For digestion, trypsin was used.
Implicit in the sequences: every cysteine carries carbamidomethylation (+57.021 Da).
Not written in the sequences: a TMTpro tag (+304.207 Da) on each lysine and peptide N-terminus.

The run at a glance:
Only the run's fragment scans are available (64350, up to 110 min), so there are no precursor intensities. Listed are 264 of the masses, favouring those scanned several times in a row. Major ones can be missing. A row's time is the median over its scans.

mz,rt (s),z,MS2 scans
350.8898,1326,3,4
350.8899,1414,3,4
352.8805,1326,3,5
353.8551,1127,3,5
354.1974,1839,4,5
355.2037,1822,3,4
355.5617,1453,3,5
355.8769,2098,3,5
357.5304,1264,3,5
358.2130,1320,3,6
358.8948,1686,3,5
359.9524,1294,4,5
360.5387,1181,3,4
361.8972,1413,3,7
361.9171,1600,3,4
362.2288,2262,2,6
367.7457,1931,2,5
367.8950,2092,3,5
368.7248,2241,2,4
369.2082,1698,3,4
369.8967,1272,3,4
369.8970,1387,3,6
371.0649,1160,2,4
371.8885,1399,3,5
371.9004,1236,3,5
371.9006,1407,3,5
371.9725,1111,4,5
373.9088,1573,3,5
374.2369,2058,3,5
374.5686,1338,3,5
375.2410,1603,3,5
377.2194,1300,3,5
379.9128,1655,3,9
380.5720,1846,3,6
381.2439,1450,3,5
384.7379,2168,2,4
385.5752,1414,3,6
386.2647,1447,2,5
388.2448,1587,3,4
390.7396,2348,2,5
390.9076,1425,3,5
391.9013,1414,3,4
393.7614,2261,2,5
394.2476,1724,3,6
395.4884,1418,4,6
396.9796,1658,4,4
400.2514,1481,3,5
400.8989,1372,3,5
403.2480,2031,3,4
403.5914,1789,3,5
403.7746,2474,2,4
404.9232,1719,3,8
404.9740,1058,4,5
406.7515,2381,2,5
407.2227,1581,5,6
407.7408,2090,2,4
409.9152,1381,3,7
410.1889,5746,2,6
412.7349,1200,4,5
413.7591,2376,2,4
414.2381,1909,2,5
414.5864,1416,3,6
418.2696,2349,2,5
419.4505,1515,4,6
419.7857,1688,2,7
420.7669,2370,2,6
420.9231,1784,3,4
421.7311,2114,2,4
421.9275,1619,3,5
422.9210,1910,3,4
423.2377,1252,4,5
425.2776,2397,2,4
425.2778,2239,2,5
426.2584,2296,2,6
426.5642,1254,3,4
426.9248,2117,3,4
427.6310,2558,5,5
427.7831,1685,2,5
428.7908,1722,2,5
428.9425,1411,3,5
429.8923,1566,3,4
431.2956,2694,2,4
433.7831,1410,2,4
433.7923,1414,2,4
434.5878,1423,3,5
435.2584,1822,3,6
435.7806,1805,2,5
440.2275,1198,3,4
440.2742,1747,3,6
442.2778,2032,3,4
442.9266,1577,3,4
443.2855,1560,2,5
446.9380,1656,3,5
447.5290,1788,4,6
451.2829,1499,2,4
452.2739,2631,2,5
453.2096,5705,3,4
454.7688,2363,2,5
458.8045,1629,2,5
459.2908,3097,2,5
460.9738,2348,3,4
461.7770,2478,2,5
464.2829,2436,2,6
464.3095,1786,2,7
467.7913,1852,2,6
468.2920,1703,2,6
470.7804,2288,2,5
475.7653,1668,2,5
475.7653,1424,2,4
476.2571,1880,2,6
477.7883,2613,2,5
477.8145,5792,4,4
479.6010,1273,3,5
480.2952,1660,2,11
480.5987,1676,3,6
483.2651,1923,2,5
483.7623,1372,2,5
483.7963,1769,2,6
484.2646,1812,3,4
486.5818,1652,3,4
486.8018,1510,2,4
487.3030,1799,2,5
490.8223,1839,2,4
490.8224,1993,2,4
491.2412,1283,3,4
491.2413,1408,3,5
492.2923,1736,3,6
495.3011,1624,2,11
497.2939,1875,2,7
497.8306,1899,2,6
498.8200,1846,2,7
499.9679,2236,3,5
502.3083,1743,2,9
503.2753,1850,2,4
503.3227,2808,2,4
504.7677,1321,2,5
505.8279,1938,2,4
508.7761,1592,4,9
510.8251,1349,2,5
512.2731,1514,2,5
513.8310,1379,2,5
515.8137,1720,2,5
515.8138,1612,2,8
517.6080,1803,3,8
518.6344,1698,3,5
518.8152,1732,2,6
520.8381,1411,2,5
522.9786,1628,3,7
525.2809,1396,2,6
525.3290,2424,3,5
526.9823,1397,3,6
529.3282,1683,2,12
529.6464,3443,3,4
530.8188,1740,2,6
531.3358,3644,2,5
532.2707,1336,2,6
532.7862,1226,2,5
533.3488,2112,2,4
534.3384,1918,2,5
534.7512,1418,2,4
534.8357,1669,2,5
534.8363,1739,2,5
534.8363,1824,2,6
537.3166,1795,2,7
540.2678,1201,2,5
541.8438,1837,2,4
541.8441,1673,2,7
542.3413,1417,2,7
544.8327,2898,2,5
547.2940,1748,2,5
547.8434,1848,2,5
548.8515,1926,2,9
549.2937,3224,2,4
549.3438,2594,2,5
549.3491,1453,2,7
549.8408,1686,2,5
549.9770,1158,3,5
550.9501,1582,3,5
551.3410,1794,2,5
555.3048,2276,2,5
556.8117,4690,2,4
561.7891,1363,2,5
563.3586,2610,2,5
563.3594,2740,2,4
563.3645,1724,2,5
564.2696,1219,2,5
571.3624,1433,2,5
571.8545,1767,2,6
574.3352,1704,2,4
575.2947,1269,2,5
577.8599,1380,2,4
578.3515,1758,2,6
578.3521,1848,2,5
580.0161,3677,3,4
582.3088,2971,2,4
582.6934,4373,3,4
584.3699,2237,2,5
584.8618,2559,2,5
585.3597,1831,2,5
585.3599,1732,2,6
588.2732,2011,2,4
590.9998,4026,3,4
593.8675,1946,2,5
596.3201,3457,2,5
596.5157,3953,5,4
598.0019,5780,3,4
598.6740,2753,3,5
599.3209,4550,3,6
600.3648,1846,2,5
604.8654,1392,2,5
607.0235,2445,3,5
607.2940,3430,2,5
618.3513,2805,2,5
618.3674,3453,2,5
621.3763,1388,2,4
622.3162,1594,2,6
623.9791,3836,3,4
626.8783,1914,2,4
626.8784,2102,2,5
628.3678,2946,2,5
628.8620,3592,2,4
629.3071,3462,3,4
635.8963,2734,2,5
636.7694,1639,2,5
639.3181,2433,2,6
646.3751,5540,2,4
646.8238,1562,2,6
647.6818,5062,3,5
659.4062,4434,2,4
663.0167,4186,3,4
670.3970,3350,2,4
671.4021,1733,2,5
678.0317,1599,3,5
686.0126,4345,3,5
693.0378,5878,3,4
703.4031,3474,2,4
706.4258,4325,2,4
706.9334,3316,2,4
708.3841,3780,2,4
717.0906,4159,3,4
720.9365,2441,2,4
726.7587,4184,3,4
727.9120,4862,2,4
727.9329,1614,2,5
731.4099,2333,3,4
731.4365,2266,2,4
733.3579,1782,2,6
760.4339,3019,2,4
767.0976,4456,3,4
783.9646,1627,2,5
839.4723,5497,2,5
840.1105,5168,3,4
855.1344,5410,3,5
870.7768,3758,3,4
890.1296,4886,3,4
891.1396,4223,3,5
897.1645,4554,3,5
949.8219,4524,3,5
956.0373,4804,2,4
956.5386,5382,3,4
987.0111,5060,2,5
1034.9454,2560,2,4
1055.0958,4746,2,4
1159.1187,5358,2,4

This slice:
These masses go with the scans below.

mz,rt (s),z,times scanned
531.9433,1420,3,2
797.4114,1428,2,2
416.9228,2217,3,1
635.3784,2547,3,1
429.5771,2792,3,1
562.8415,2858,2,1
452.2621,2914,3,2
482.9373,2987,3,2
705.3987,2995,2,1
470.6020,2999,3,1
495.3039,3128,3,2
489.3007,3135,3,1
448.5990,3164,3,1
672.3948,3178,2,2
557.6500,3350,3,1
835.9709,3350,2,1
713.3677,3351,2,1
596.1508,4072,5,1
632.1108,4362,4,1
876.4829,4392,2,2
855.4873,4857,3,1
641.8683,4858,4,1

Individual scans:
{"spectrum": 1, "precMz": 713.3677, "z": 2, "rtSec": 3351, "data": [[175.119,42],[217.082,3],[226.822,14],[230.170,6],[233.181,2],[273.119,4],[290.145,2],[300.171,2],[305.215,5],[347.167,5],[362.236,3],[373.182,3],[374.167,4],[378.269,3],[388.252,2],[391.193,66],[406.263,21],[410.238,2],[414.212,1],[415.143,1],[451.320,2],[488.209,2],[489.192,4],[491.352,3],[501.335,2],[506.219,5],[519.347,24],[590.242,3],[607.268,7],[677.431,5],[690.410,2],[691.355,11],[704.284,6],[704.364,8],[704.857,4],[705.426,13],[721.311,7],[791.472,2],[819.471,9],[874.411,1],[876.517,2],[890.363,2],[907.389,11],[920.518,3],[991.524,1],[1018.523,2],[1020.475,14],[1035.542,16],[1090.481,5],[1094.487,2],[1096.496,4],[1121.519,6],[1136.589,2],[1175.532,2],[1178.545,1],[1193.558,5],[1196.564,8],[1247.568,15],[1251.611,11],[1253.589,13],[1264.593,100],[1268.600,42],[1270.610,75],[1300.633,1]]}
Shortlist:
1. TLWNTDTDR	very high
Peak annotations:
y1	175.119
internal TD	217.082
y2-NH3	273.119
y2	290.145
internal LW	300.171
cleaved tag	305.215
y3-H2O	373.182
y3-NH3	374.167
a1	378.269
y3	391.193
b1	406.263
internal LWN	414.212
y4-H2O	488.209
y4-NH3	489.192
a2	491.352
b2-H2O	501.335
y4	506.219
b2	519.347
y5-NH3	590.242
y5	607.268
a3	677.431
y6-NH3	704.284
precursor-H2O++	704.364
precursor-NH3++	704.857
b3	705.426
y6	721.311
a4	791.472
b4	819.471
y7-NH3	890.363
y7	907.389
b5	920.518
b6-NH3	1018.523
y8	1020.475
b6	1035.542
b7	1136.589
b8	1251.611

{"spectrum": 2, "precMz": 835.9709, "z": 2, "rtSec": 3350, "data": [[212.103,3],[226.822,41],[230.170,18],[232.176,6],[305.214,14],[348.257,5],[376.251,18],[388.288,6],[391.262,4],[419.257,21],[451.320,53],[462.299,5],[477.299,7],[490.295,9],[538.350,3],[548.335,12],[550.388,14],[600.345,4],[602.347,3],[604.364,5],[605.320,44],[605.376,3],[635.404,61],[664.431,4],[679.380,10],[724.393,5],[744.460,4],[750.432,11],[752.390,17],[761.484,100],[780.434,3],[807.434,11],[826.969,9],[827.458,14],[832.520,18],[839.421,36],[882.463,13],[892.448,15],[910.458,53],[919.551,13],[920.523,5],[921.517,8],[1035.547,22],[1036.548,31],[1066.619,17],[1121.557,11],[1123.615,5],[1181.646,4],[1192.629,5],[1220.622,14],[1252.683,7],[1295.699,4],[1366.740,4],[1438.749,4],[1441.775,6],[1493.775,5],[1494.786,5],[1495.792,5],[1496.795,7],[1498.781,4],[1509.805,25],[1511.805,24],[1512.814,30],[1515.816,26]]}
Shortlist:
1. NADFSAPNVK	very high
Peak annotations:
internal PN	212.103
cleaved tag	305.214
a1	391.262
b1	419.257
y1	451.320
a2	462.299
b2	490.295
y2	550.388
b3	605.320
y3	664.431
a4	724.393
y4-NH3	744.460
b4	752.390
y4	761.484
precursor-H2O++	826.969
precursor-NH3++	827.458
y5	832.520
b5	839.421
a6	882.463
b6-H2O	892.448
b6	910.458
y6	919.551
y7	1066.619
b8	1121.557
y8	1181.646
a9	1192.629
b9	1220.622
y9	1252.683
Probably co-isolated: ATAMQIDPSK (2+), giving b2 477.299, y2 538.350, b3 548.335, y3 635.404, b4 679.380, y4 750.432, b5 807.434, b6 920.523, b7 1035.547

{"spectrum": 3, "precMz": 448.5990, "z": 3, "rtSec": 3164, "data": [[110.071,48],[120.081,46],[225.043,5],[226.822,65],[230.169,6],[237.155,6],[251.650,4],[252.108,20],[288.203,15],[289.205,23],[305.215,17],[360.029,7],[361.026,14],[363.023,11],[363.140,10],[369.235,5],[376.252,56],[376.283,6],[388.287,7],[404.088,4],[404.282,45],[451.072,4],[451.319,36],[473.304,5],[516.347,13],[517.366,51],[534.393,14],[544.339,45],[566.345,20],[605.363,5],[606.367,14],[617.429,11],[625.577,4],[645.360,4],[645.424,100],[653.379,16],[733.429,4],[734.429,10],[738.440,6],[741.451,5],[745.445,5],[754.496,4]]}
Shortlist:
1. APAFSDK	very high
Peak annotations:
imm. F	120.081
cleaved tag	305.215
b1	376.252
y1	451.319
b2	473.304
a3	516.347
b3	544.339
y2	566.345
y3	653.379

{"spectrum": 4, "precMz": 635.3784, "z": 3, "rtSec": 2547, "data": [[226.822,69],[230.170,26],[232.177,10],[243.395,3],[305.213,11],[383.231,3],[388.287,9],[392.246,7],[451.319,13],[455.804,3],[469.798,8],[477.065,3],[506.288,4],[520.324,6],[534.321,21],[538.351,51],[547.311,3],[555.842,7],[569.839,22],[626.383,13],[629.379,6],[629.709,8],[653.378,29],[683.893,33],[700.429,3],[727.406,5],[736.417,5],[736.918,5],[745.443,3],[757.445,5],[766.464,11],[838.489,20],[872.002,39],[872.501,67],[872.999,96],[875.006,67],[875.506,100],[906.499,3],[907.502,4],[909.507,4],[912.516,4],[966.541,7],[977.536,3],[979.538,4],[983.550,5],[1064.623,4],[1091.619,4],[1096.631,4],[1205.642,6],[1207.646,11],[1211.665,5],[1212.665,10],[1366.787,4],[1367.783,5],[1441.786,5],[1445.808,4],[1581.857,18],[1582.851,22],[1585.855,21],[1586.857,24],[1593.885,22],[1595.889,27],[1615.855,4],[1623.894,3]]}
Shortlist:
1. SNKEAIDSK	very high
Peak annotations:
cleaved tag	305.213
b1	392.246
y1	451.319
b3++	469.798
b2	506.288
b4++	534.321
y2	538.351
b5++	569.839
b6++	626.383
precursor-H2O+++	629.379
precursor-NH3+++	629.709
y3	653.378
b7++	683.893
b8++	727.406
y4	766.464
y6	966.541
b7	1366.787
b7 M+1	1367.783

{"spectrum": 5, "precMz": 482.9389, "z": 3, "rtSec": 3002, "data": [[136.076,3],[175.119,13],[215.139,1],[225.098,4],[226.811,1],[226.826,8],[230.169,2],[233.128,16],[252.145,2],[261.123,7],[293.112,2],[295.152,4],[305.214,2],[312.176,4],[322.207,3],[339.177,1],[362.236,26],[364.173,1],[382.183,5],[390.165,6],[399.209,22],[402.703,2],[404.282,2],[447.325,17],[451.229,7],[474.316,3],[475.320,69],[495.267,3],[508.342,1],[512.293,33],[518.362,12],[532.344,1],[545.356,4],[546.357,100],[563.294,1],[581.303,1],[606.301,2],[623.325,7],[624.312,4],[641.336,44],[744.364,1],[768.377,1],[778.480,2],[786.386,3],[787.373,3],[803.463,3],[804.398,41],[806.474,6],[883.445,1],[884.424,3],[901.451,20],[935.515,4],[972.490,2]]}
Shortlist:
1. GLAPYEISHR	very high
Peak annotations:
imm. Y	136.076
y1	175.119
internal SH	225.098
internal PY-CO	233.128
internal PY	261.123
internal YE	293.112
y2-NH3	295.152
cleaved tag	305.214
y2	312.176
b1	362.236
y3-NH3	382.183
internal PYE	390.165
y3	399.209
y6++	402.703
a2	447.325
y7++	451.229
b2	475.320
y4-NH3	495.267
y4	512.293
a3	518.362
b3	546.357
y5-H2O	623.325
y5-NH3	624.312
y5	641.336
a5	778.480
y6-H2O	786.386
y6-NH3	787.373
y6	804.398
b5	806.474
y7-H2O	883.445
y7-NH3	884.424
y7	901.451
b6	935.515
y8	972.490

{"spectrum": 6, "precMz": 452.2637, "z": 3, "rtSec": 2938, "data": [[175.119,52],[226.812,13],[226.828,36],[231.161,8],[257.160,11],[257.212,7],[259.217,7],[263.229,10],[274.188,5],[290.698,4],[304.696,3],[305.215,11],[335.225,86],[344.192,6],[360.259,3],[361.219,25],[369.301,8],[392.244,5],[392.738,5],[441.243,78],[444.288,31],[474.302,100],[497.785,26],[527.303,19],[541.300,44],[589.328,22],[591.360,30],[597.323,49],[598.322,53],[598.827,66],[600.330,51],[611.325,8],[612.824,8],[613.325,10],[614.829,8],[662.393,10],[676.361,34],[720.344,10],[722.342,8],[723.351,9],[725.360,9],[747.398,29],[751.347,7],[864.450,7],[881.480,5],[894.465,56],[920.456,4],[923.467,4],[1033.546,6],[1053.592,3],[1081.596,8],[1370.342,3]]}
Shortlist:
1. RFASDLSVR	very high
Peak annotations:
y1	175.119
b1++	231.161
y2-NH3	257.160
y2	274.188
b2++	304.696
cleaved tag	305.215
y3-NH3	344.192
y3	361.219
b5++	441.243
y4	474.302
b6++	497.785
b7++	541.300
y5	589.328
b2-NH3	591.360
b3-NH3	662.393
y6	676.361
y7	747.398
b5-NH3	864.450
b5	881.480
y8	894.465
a7	1053.592
b7	1081.596

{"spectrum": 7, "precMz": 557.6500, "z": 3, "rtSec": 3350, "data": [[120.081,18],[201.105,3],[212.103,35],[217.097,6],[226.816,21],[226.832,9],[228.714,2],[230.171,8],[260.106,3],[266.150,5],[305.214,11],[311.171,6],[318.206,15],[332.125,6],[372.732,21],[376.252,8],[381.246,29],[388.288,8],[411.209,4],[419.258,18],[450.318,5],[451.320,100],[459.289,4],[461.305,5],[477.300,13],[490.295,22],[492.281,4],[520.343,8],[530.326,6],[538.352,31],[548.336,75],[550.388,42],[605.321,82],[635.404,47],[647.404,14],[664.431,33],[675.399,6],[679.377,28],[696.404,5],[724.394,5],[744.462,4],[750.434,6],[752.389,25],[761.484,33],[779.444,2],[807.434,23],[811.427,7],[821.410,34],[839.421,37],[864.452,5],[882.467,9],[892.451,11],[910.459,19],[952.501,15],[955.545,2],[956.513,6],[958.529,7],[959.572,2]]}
The same neutral mass as scan 2, at another charge and at about the same time. The peaks in common include that scan's b3, b4, b5, b6, y1, y2, y3 and y4.
Shortlist:
1. NADFSAPNVK	very high
Peak annotations:
imm. F	120.081
internal PN	212.103
cleaved tag	305.214
internal PNV	311.171
y4-NH3++	372.732
y4++	381.246
b1	419.258
y1	451.320
b2	490.295
y2	550.388
b3	605.321
y3-NH3	647.404
y3	664.431
a4	724.394
y4-NH3	744.462
b4	752.389
y4	761.484
a5	811.427
b5-H2O	821.410
b5	839.421
a6	882.467
b6-H2O	892.451
b6	910.459

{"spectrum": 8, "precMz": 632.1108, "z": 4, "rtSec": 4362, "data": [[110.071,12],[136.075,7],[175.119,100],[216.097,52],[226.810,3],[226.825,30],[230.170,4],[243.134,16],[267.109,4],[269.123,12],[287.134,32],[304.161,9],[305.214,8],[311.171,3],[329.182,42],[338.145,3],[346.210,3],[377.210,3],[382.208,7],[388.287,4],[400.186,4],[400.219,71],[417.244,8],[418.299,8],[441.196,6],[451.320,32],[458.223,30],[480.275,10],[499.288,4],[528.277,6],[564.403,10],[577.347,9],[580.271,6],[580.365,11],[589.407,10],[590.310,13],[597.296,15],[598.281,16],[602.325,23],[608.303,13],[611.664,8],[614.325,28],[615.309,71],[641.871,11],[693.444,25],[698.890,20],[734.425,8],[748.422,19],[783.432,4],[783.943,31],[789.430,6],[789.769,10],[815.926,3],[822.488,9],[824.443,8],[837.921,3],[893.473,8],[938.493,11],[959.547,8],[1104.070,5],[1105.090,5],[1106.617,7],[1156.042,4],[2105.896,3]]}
Shortlist:
1. MGDIKENVAHELEK	very high
Peak annotations:
imm. H	110.071
cleaved tag	305.214
internal AHE	338.145
y1	451.320
y5++	480.275
b5++	577.347
y2	580.365
b3	608.303
b11+++	611.664
b6++	641.871
y3	693.444
b7++	698.890
b8++	748.422
b9++	783.943
y4	822.488
y5	959.547

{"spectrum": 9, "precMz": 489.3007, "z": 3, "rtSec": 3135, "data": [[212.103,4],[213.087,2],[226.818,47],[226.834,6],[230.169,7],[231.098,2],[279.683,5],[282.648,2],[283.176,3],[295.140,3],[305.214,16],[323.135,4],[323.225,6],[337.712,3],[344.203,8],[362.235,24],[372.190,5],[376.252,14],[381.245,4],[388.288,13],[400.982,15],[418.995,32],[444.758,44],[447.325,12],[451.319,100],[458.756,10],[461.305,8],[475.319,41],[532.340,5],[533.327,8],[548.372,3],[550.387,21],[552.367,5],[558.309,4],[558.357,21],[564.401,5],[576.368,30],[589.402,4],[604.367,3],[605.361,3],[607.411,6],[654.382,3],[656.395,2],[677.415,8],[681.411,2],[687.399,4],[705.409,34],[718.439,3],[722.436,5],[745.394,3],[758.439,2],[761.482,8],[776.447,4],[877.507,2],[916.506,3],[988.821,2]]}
Shortlist: unidentified

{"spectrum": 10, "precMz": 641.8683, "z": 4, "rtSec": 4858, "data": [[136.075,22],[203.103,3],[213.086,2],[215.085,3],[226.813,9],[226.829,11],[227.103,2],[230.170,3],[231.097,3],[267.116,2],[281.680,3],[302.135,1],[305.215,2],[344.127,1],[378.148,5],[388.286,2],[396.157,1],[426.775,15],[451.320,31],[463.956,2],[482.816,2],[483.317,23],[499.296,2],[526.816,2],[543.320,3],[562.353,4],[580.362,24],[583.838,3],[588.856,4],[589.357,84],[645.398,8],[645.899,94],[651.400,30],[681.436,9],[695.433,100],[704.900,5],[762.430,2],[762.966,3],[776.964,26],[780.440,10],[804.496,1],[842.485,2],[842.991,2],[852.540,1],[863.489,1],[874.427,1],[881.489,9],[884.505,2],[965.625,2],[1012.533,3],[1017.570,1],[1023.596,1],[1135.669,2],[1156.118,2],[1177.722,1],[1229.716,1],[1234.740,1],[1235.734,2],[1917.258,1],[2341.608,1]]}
Shortlist:
1. KDLPDLVYMTEAEK	very high
Peak annotations:
imm. Y	136.075
internal TE-CO	203.103
internal PD	213.086
internal TE	231.097
y2-H2O++	281.680
internal TEA	302.135
cleaved tag	305.215
internal YMT-H2O	378.148
internal YMT	396.157
b2++	426.775
y1	451.320
b3++	483.317
y2-H2O	562.353
y2	580.362
b5++	589.357
b6++	645.899
y3	651.400
b7++	695.433
y4-H2O	762.430
b8++	776.964
y4	780.440
b9++	842.485
b9++ M+1	842.991
b2	852.540
y5	881.489
b3	965.625
y6	1012.533

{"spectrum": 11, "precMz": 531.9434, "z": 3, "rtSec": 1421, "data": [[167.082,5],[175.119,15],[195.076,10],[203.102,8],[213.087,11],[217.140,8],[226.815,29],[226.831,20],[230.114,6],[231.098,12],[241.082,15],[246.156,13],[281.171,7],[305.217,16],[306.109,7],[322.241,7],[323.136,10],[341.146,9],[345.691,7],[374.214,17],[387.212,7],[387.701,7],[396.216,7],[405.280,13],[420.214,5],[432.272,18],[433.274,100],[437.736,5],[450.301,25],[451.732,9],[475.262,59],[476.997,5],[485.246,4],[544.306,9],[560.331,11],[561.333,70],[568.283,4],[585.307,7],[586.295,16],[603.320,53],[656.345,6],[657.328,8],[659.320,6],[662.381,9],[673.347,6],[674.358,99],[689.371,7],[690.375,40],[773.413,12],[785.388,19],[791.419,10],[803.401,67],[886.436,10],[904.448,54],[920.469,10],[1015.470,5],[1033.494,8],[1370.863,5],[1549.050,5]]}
Shortlist:
1. QQETEAQTQAR	very high
Peak annotations:
y1	175.119
internal ET-CO	203.102
internal ET-H2O	213.087
internal QT	230.114
internal ET	231.098
y2	246.156
cleaved tag	305.217
y3	374.214
a1	405.280
b1	433.274
y4	475.262
b2-NH3	544.306
b2	561.333
y5-H2O	585.307
y5-NH3	586.295
y5	603.320
y6-H2O	656.345
y6-NH3	657.328
a3	662.381
b3-NH3	673.347
y6	674.358
b3	690.375
b4-H2O	773.413
y7-H2O	785.388
b4	791.419
y7	803.401
y8-H2O	886.436
y8	904.448
b5	920.469
y9	1033.494

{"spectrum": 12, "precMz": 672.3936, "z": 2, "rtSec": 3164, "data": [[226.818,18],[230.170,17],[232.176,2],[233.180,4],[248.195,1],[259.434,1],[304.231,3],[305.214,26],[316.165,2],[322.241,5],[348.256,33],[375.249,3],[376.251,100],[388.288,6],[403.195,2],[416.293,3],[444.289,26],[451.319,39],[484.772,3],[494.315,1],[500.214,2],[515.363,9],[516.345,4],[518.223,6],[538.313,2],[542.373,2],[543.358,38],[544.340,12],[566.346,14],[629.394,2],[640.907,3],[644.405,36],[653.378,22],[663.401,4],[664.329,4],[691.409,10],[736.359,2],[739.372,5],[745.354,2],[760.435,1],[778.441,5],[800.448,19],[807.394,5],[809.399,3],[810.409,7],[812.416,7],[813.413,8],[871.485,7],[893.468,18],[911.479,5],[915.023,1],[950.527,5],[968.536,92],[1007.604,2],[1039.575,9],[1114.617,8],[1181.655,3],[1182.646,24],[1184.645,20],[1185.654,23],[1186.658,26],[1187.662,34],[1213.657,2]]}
The same neutral mass as scan 3, at another charge and at about the same time. Recurring here: scan 3's b1, b3, y1, y2 and y3.
Shortlist:
1. APAFSDK	very high
Peak annotations:
cleaved tag	305.214
internal PAF	316.165
a1	348.256
b1	376.251
internal PAFS	403.195
y1	451.319
y6++	484.772
a3	516.345
internal PAFSD	518.223
b3	544.340
y2	566.346
y3	653.378
b4	691.409
b5-H2O	760.435
b5	778.441
y4	800.448
y5	871.485
b6	893.468
y6-H2O	950.527
y6	968.536

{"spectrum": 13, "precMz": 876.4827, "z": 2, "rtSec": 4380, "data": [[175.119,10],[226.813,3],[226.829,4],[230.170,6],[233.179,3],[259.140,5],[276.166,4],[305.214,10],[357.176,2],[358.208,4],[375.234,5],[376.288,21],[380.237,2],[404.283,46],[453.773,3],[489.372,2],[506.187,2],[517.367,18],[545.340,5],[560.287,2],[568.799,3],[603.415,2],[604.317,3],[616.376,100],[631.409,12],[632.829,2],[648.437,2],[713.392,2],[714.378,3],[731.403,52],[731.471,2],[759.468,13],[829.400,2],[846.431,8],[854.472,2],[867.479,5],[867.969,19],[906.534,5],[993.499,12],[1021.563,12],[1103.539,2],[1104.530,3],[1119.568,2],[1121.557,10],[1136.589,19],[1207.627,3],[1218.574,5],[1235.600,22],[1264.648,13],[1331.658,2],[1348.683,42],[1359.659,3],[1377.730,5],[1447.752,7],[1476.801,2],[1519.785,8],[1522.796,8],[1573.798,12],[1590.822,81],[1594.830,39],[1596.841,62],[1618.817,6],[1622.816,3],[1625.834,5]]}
Shortlist:
1. VLNQFDDAGIVTR	very high
Peak annotations:
y1	175.119
y2-NH3	259.140
y2	276.166
cleaved tag	305.214
internal DAGI	357.176
y3-NH3	358.208
y3	375.234
a1	376.288
b1	404.283
a2	489.372
internal QFDD	506.187
b2	517.367
y5	545.340
a3	603.415
y6	616.376
b3	631.409
y7-H2O	713.392
y7-NH3	714.378
y7	731.403
a4	731.471
b4	759.468
y8-NH3	829.400
y8	846.431
precursor-H2O++	867.479
precursor-NH3++	867.969
b5	906.534
y9	993.499
b6	1021.563
y10-H2O	1103.539
y10-NH3	1104.530
b7-NH3	1119.568
y10	1121.557
b7	1136.589
b8	1207.627
y11-NH3	1218.574
y11	1235.600
b9	1264.648
y12-NH3	1331.658
y12	1348.683
b10	1377.730
b11	1476.801

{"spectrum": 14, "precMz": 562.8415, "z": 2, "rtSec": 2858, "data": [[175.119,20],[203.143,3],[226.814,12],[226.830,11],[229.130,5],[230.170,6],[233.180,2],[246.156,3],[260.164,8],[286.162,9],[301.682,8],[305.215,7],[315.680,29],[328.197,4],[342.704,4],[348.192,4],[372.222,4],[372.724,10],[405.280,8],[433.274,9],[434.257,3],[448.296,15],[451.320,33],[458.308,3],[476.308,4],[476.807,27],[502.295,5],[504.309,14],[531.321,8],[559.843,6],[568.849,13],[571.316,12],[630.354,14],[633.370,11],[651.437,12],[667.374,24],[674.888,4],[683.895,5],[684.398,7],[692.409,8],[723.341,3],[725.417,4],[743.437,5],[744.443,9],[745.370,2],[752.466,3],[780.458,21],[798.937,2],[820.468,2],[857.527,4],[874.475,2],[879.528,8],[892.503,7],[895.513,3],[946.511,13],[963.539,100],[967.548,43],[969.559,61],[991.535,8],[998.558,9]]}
Shortlist:
1. QAYLVAR	very high
Peak annotations:
y1	175.119
y2-NH3	229.130
y2	246.156
cleaved tag	305.215
y3-NH3	328.197
a1	405.280
b1	433.274
y4	458.308
b2	504.309
b3	667.374
y6	692.409
a4	752.466
b4	780.458
b5	879.528

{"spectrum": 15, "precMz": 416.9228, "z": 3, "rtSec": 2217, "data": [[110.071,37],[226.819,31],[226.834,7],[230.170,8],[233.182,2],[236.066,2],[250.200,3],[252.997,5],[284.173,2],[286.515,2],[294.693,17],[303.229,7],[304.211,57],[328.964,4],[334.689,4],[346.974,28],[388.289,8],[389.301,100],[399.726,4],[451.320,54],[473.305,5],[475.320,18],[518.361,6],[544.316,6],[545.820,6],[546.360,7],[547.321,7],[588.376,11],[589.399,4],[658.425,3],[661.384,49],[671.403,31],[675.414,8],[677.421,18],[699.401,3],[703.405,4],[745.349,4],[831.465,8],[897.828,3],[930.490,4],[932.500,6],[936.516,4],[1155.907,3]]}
Shortlist: unknown

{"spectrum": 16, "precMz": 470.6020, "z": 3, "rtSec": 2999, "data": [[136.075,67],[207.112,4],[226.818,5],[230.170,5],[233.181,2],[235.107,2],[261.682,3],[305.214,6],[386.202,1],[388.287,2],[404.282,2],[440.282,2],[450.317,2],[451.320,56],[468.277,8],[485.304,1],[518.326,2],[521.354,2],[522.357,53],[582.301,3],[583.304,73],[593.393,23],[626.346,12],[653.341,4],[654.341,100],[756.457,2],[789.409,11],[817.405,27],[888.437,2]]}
Shortlist:
1. YDAYAAK	very high
Peak annotations:
imm. Y	136.075
internal AY-CO	207.112
internal AY	235.107
y2++	261.682
cleaved tag	305.214
a1	440.282
y1	451.320
b1	468.277
y2	522.357
b2	583.304
y3	593.393
a3	626.346
b3	654.341
y4	756.457
a4	789.409
b4	817.405
b5	888.437

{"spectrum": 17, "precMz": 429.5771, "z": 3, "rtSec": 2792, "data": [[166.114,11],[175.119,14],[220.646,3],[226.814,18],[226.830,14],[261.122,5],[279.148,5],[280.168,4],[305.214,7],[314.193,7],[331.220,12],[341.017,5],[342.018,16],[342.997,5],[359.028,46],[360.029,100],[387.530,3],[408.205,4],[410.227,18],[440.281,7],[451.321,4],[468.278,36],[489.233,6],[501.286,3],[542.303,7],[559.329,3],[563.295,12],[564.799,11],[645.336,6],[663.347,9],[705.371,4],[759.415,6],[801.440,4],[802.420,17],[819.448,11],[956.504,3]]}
Shortlist:
1. YPYLDRR	high
Peak annotations:
y2++	166.114
y1	175.119
y4++	280.168
cleaved tag	305.214
y2-NH3	314.193
y2	331.220
y6++	410.227
a1	440.281
b1	468.278
internal PYLD	489.233
y4-NH3	542.303
y4	559.329
internal PYLDR	645.336
y5-NH3	705.371
y6-H2O	801.440
y6-NH3	802.420
y6	819.448
b5	956.504

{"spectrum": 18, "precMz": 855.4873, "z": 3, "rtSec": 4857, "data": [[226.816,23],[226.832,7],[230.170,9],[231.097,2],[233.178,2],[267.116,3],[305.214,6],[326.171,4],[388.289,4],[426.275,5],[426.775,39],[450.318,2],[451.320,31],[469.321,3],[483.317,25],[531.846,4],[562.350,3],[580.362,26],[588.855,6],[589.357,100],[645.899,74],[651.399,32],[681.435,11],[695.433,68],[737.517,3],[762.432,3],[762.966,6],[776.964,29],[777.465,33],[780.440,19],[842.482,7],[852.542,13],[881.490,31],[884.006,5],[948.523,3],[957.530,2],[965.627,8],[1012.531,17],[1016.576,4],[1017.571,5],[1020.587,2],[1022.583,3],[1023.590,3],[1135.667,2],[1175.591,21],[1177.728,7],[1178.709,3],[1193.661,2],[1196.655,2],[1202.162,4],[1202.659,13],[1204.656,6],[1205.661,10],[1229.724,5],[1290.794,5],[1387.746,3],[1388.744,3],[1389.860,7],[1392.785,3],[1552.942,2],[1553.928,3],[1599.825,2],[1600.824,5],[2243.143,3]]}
Same neutral mass as scan 10, at another charge and at about the same time. The peaks in common include that scan's b8++, b9++, y1, y2, y3, y4, y5 and y6.
Shortlist:
1. KDLPDLVYMTEAEK	very high
Peak annotations:
internal TE	231.097
cleaved tag	305.214
internal DLP	326.171
b2++	426.775
y1	451.320
b3++	483.317
b4++	531.846
y2-H2O	562.350
y2	580.362
b5++	589.357
b6++	645.899
y3	651.399
b7++	695.433
b1	737.517
y4-H2O	762.432
b8++	776.964
b8++ M+1	777.465
y4	780.440
b9++	842.482
b2	852.542
y5	881.490
b10-H2O++	884.006
b11-H2O++	948.523
b11++	957.530
b3	965.627
y6	1012.531
y7	1175.591
b6	1290.794
y9	1387.746
y9 M+1	1388.744
b7	1389.860
y11	1599.825

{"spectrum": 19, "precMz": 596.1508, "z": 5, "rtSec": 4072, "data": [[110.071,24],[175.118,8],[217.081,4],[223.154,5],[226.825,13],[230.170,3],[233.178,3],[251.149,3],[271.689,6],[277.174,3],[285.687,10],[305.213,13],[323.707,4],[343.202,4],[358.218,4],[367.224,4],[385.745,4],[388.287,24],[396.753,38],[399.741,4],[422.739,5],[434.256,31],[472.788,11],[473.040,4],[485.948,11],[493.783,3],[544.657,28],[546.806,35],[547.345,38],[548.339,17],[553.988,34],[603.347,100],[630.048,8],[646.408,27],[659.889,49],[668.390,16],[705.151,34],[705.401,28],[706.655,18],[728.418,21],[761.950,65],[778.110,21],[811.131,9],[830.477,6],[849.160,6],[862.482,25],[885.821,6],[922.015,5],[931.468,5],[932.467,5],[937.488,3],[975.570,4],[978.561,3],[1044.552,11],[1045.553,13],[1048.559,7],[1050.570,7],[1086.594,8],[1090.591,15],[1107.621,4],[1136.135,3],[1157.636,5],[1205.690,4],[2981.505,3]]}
Shortlist:
1. EIVSELNKHIIGQDNAKR	very high
Peak annotations:
imm. H	110.071
y1	175.118
internal SE	217.081
internal HI-CO	223.154
y3+++	226.825
internal HI	251.149
cleaved tag	305.213
y4++	396.753
b1	434.256
y10+++	485.948
y7++	546.806
y8++	603.347
y11+++	630.048
b3	646.408
y9++	659.889
y10++	728.418
b5	862.482
b6	975.570
y8	1205.690

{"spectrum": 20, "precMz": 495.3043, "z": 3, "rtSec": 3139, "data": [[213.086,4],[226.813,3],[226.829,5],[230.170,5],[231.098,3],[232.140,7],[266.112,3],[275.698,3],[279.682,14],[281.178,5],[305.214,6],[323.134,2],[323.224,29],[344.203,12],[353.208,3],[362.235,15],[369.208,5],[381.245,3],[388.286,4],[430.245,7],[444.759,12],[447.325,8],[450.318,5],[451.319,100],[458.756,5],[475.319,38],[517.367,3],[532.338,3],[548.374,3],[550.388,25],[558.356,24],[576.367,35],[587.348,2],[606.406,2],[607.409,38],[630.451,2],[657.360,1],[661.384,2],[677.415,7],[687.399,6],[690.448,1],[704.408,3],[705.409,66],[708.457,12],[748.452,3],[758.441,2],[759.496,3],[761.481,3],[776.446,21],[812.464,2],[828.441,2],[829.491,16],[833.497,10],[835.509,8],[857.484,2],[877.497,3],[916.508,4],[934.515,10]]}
Shortlist:
1. GITEATGVK	very high
Peak annotations:
internal TE-H2O	213.086
internal TE	231.098
y2++	275.698
cleaved tag	305.214
b1	362.235
y5-H2O++	381.245
a2	447.325
y1	451.319
b2	475.319
a3	548.374
y2	550.388
b3-H2O	558.356
b3	576.367
y3	607.409
a4	677.415
b4-H2O	687.399
y4-H2O	690.448
b4	705.409
y4	708.457
a5	748.452
b5-H2O	758.441
y5-H2O	761.481
b5	776.446
b6	877.497
b7-H2O	916.508
b7	934.515

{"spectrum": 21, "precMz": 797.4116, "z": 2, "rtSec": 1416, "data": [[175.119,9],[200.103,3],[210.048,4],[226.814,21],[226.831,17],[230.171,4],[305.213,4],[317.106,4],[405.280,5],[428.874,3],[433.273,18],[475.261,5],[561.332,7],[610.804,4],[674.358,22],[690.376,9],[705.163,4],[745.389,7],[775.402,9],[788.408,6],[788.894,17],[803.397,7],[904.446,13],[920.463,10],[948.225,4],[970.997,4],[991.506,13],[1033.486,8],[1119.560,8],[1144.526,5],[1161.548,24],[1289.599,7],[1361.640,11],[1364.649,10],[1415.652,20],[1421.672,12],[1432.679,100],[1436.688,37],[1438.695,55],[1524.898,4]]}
The same neutral mass as scan 11, in a different charge state and at about the same time. Shared peaks include scan 11's b3, b5, y1, y4, y6, y7, y8 and y9.
Shortlist:
1. QQETEAQTQAR	very high
Peak annotations:
y1	175.119
cleaved tag	305.213
a1	405.280
b1	433.273
y4	475.261
b2	561.332
y6	674.358
b3	690.376
precursor-H2O++	788.408
precursor-NH3++	788.894
y7	803.397
y8	904.446
b5	920.463
b6	991.506
y9	1033.486
b7	1119.560
y10-NH3	1144.526
y10	1161.548

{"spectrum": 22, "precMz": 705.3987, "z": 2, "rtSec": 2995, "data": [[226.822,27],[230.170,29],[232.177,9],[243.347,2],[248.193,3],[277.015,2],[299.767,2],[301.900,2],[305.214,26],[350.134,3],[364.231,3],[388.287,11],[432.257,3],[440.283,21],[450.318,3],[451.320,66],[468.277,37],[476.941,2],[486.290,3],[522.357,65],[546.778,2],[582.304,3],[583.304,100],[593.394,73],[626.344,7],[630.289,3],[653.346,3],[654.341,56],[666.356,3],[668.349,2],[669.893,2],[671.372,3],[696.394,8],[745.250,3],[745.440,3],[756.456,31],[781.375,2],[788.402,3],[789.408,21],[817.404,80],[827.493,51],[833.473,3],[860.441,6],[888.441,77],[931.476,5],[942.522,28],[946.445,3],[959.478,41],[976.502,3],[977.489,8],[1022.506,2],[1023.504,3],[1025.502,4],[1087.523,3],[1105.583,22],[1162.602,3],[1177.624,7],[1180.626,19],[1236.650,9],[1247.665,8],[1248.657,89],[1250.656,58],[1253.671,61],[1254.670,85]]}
Same neutral mass as scan 16, in a different charge state and at about the same time. Recurring here: scan 16's b2, b3, b4, b5, y1, y2, y3 and y4.
Shortlist:
1. YDAYAAK	very high
Peak annotations:
cleaved tag	305.214
internal DAY	350.134
a1	440.283
y1	451.320
b1	468.277
y2	522.357
b2	583.304
y3	593.394
a3	626.344
b3	654.341
precursor-H2O++	696.394
y4	756.456
a4	789.408
b4	817.404
y5	827.493
a5	860.441
b5	888.441
y6	942.522
b6	959.478

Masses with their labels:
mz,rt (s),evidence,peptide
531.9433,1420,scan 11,QQETEAQTQAR
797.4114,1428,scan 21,QQETEAQTQAR
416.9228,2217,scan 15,unknown
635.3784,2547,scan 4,SNKEAIDSK
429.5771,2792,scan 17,YPYLDRR
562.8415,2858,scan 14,QAYLVAR
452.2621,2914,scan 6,RFASDLSVR
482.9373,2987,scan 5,GLAPYEISHR
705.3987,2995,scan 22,YDAYAAK
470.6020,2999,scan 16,YDAYAAK
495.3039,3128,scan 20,GITEATGVK
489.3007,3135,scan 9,unknown
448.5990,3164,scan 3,APAFSDK
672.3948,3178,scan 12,APAFSDK
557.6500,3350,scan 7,NADFSAPNVK
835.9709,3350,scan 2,NADFSAPNVK
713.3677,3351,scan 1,TLWNTDTDR
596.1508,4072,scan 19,EIVSELNKHIIGQDNAKR
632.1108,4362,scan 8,MGDIKENVAHELEK
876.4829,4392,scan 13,VLNQFDDAGIVTR
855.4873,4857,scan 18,KDLPDLVYMTEAEK
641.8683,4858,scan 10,KDLPDLVYMTEAEK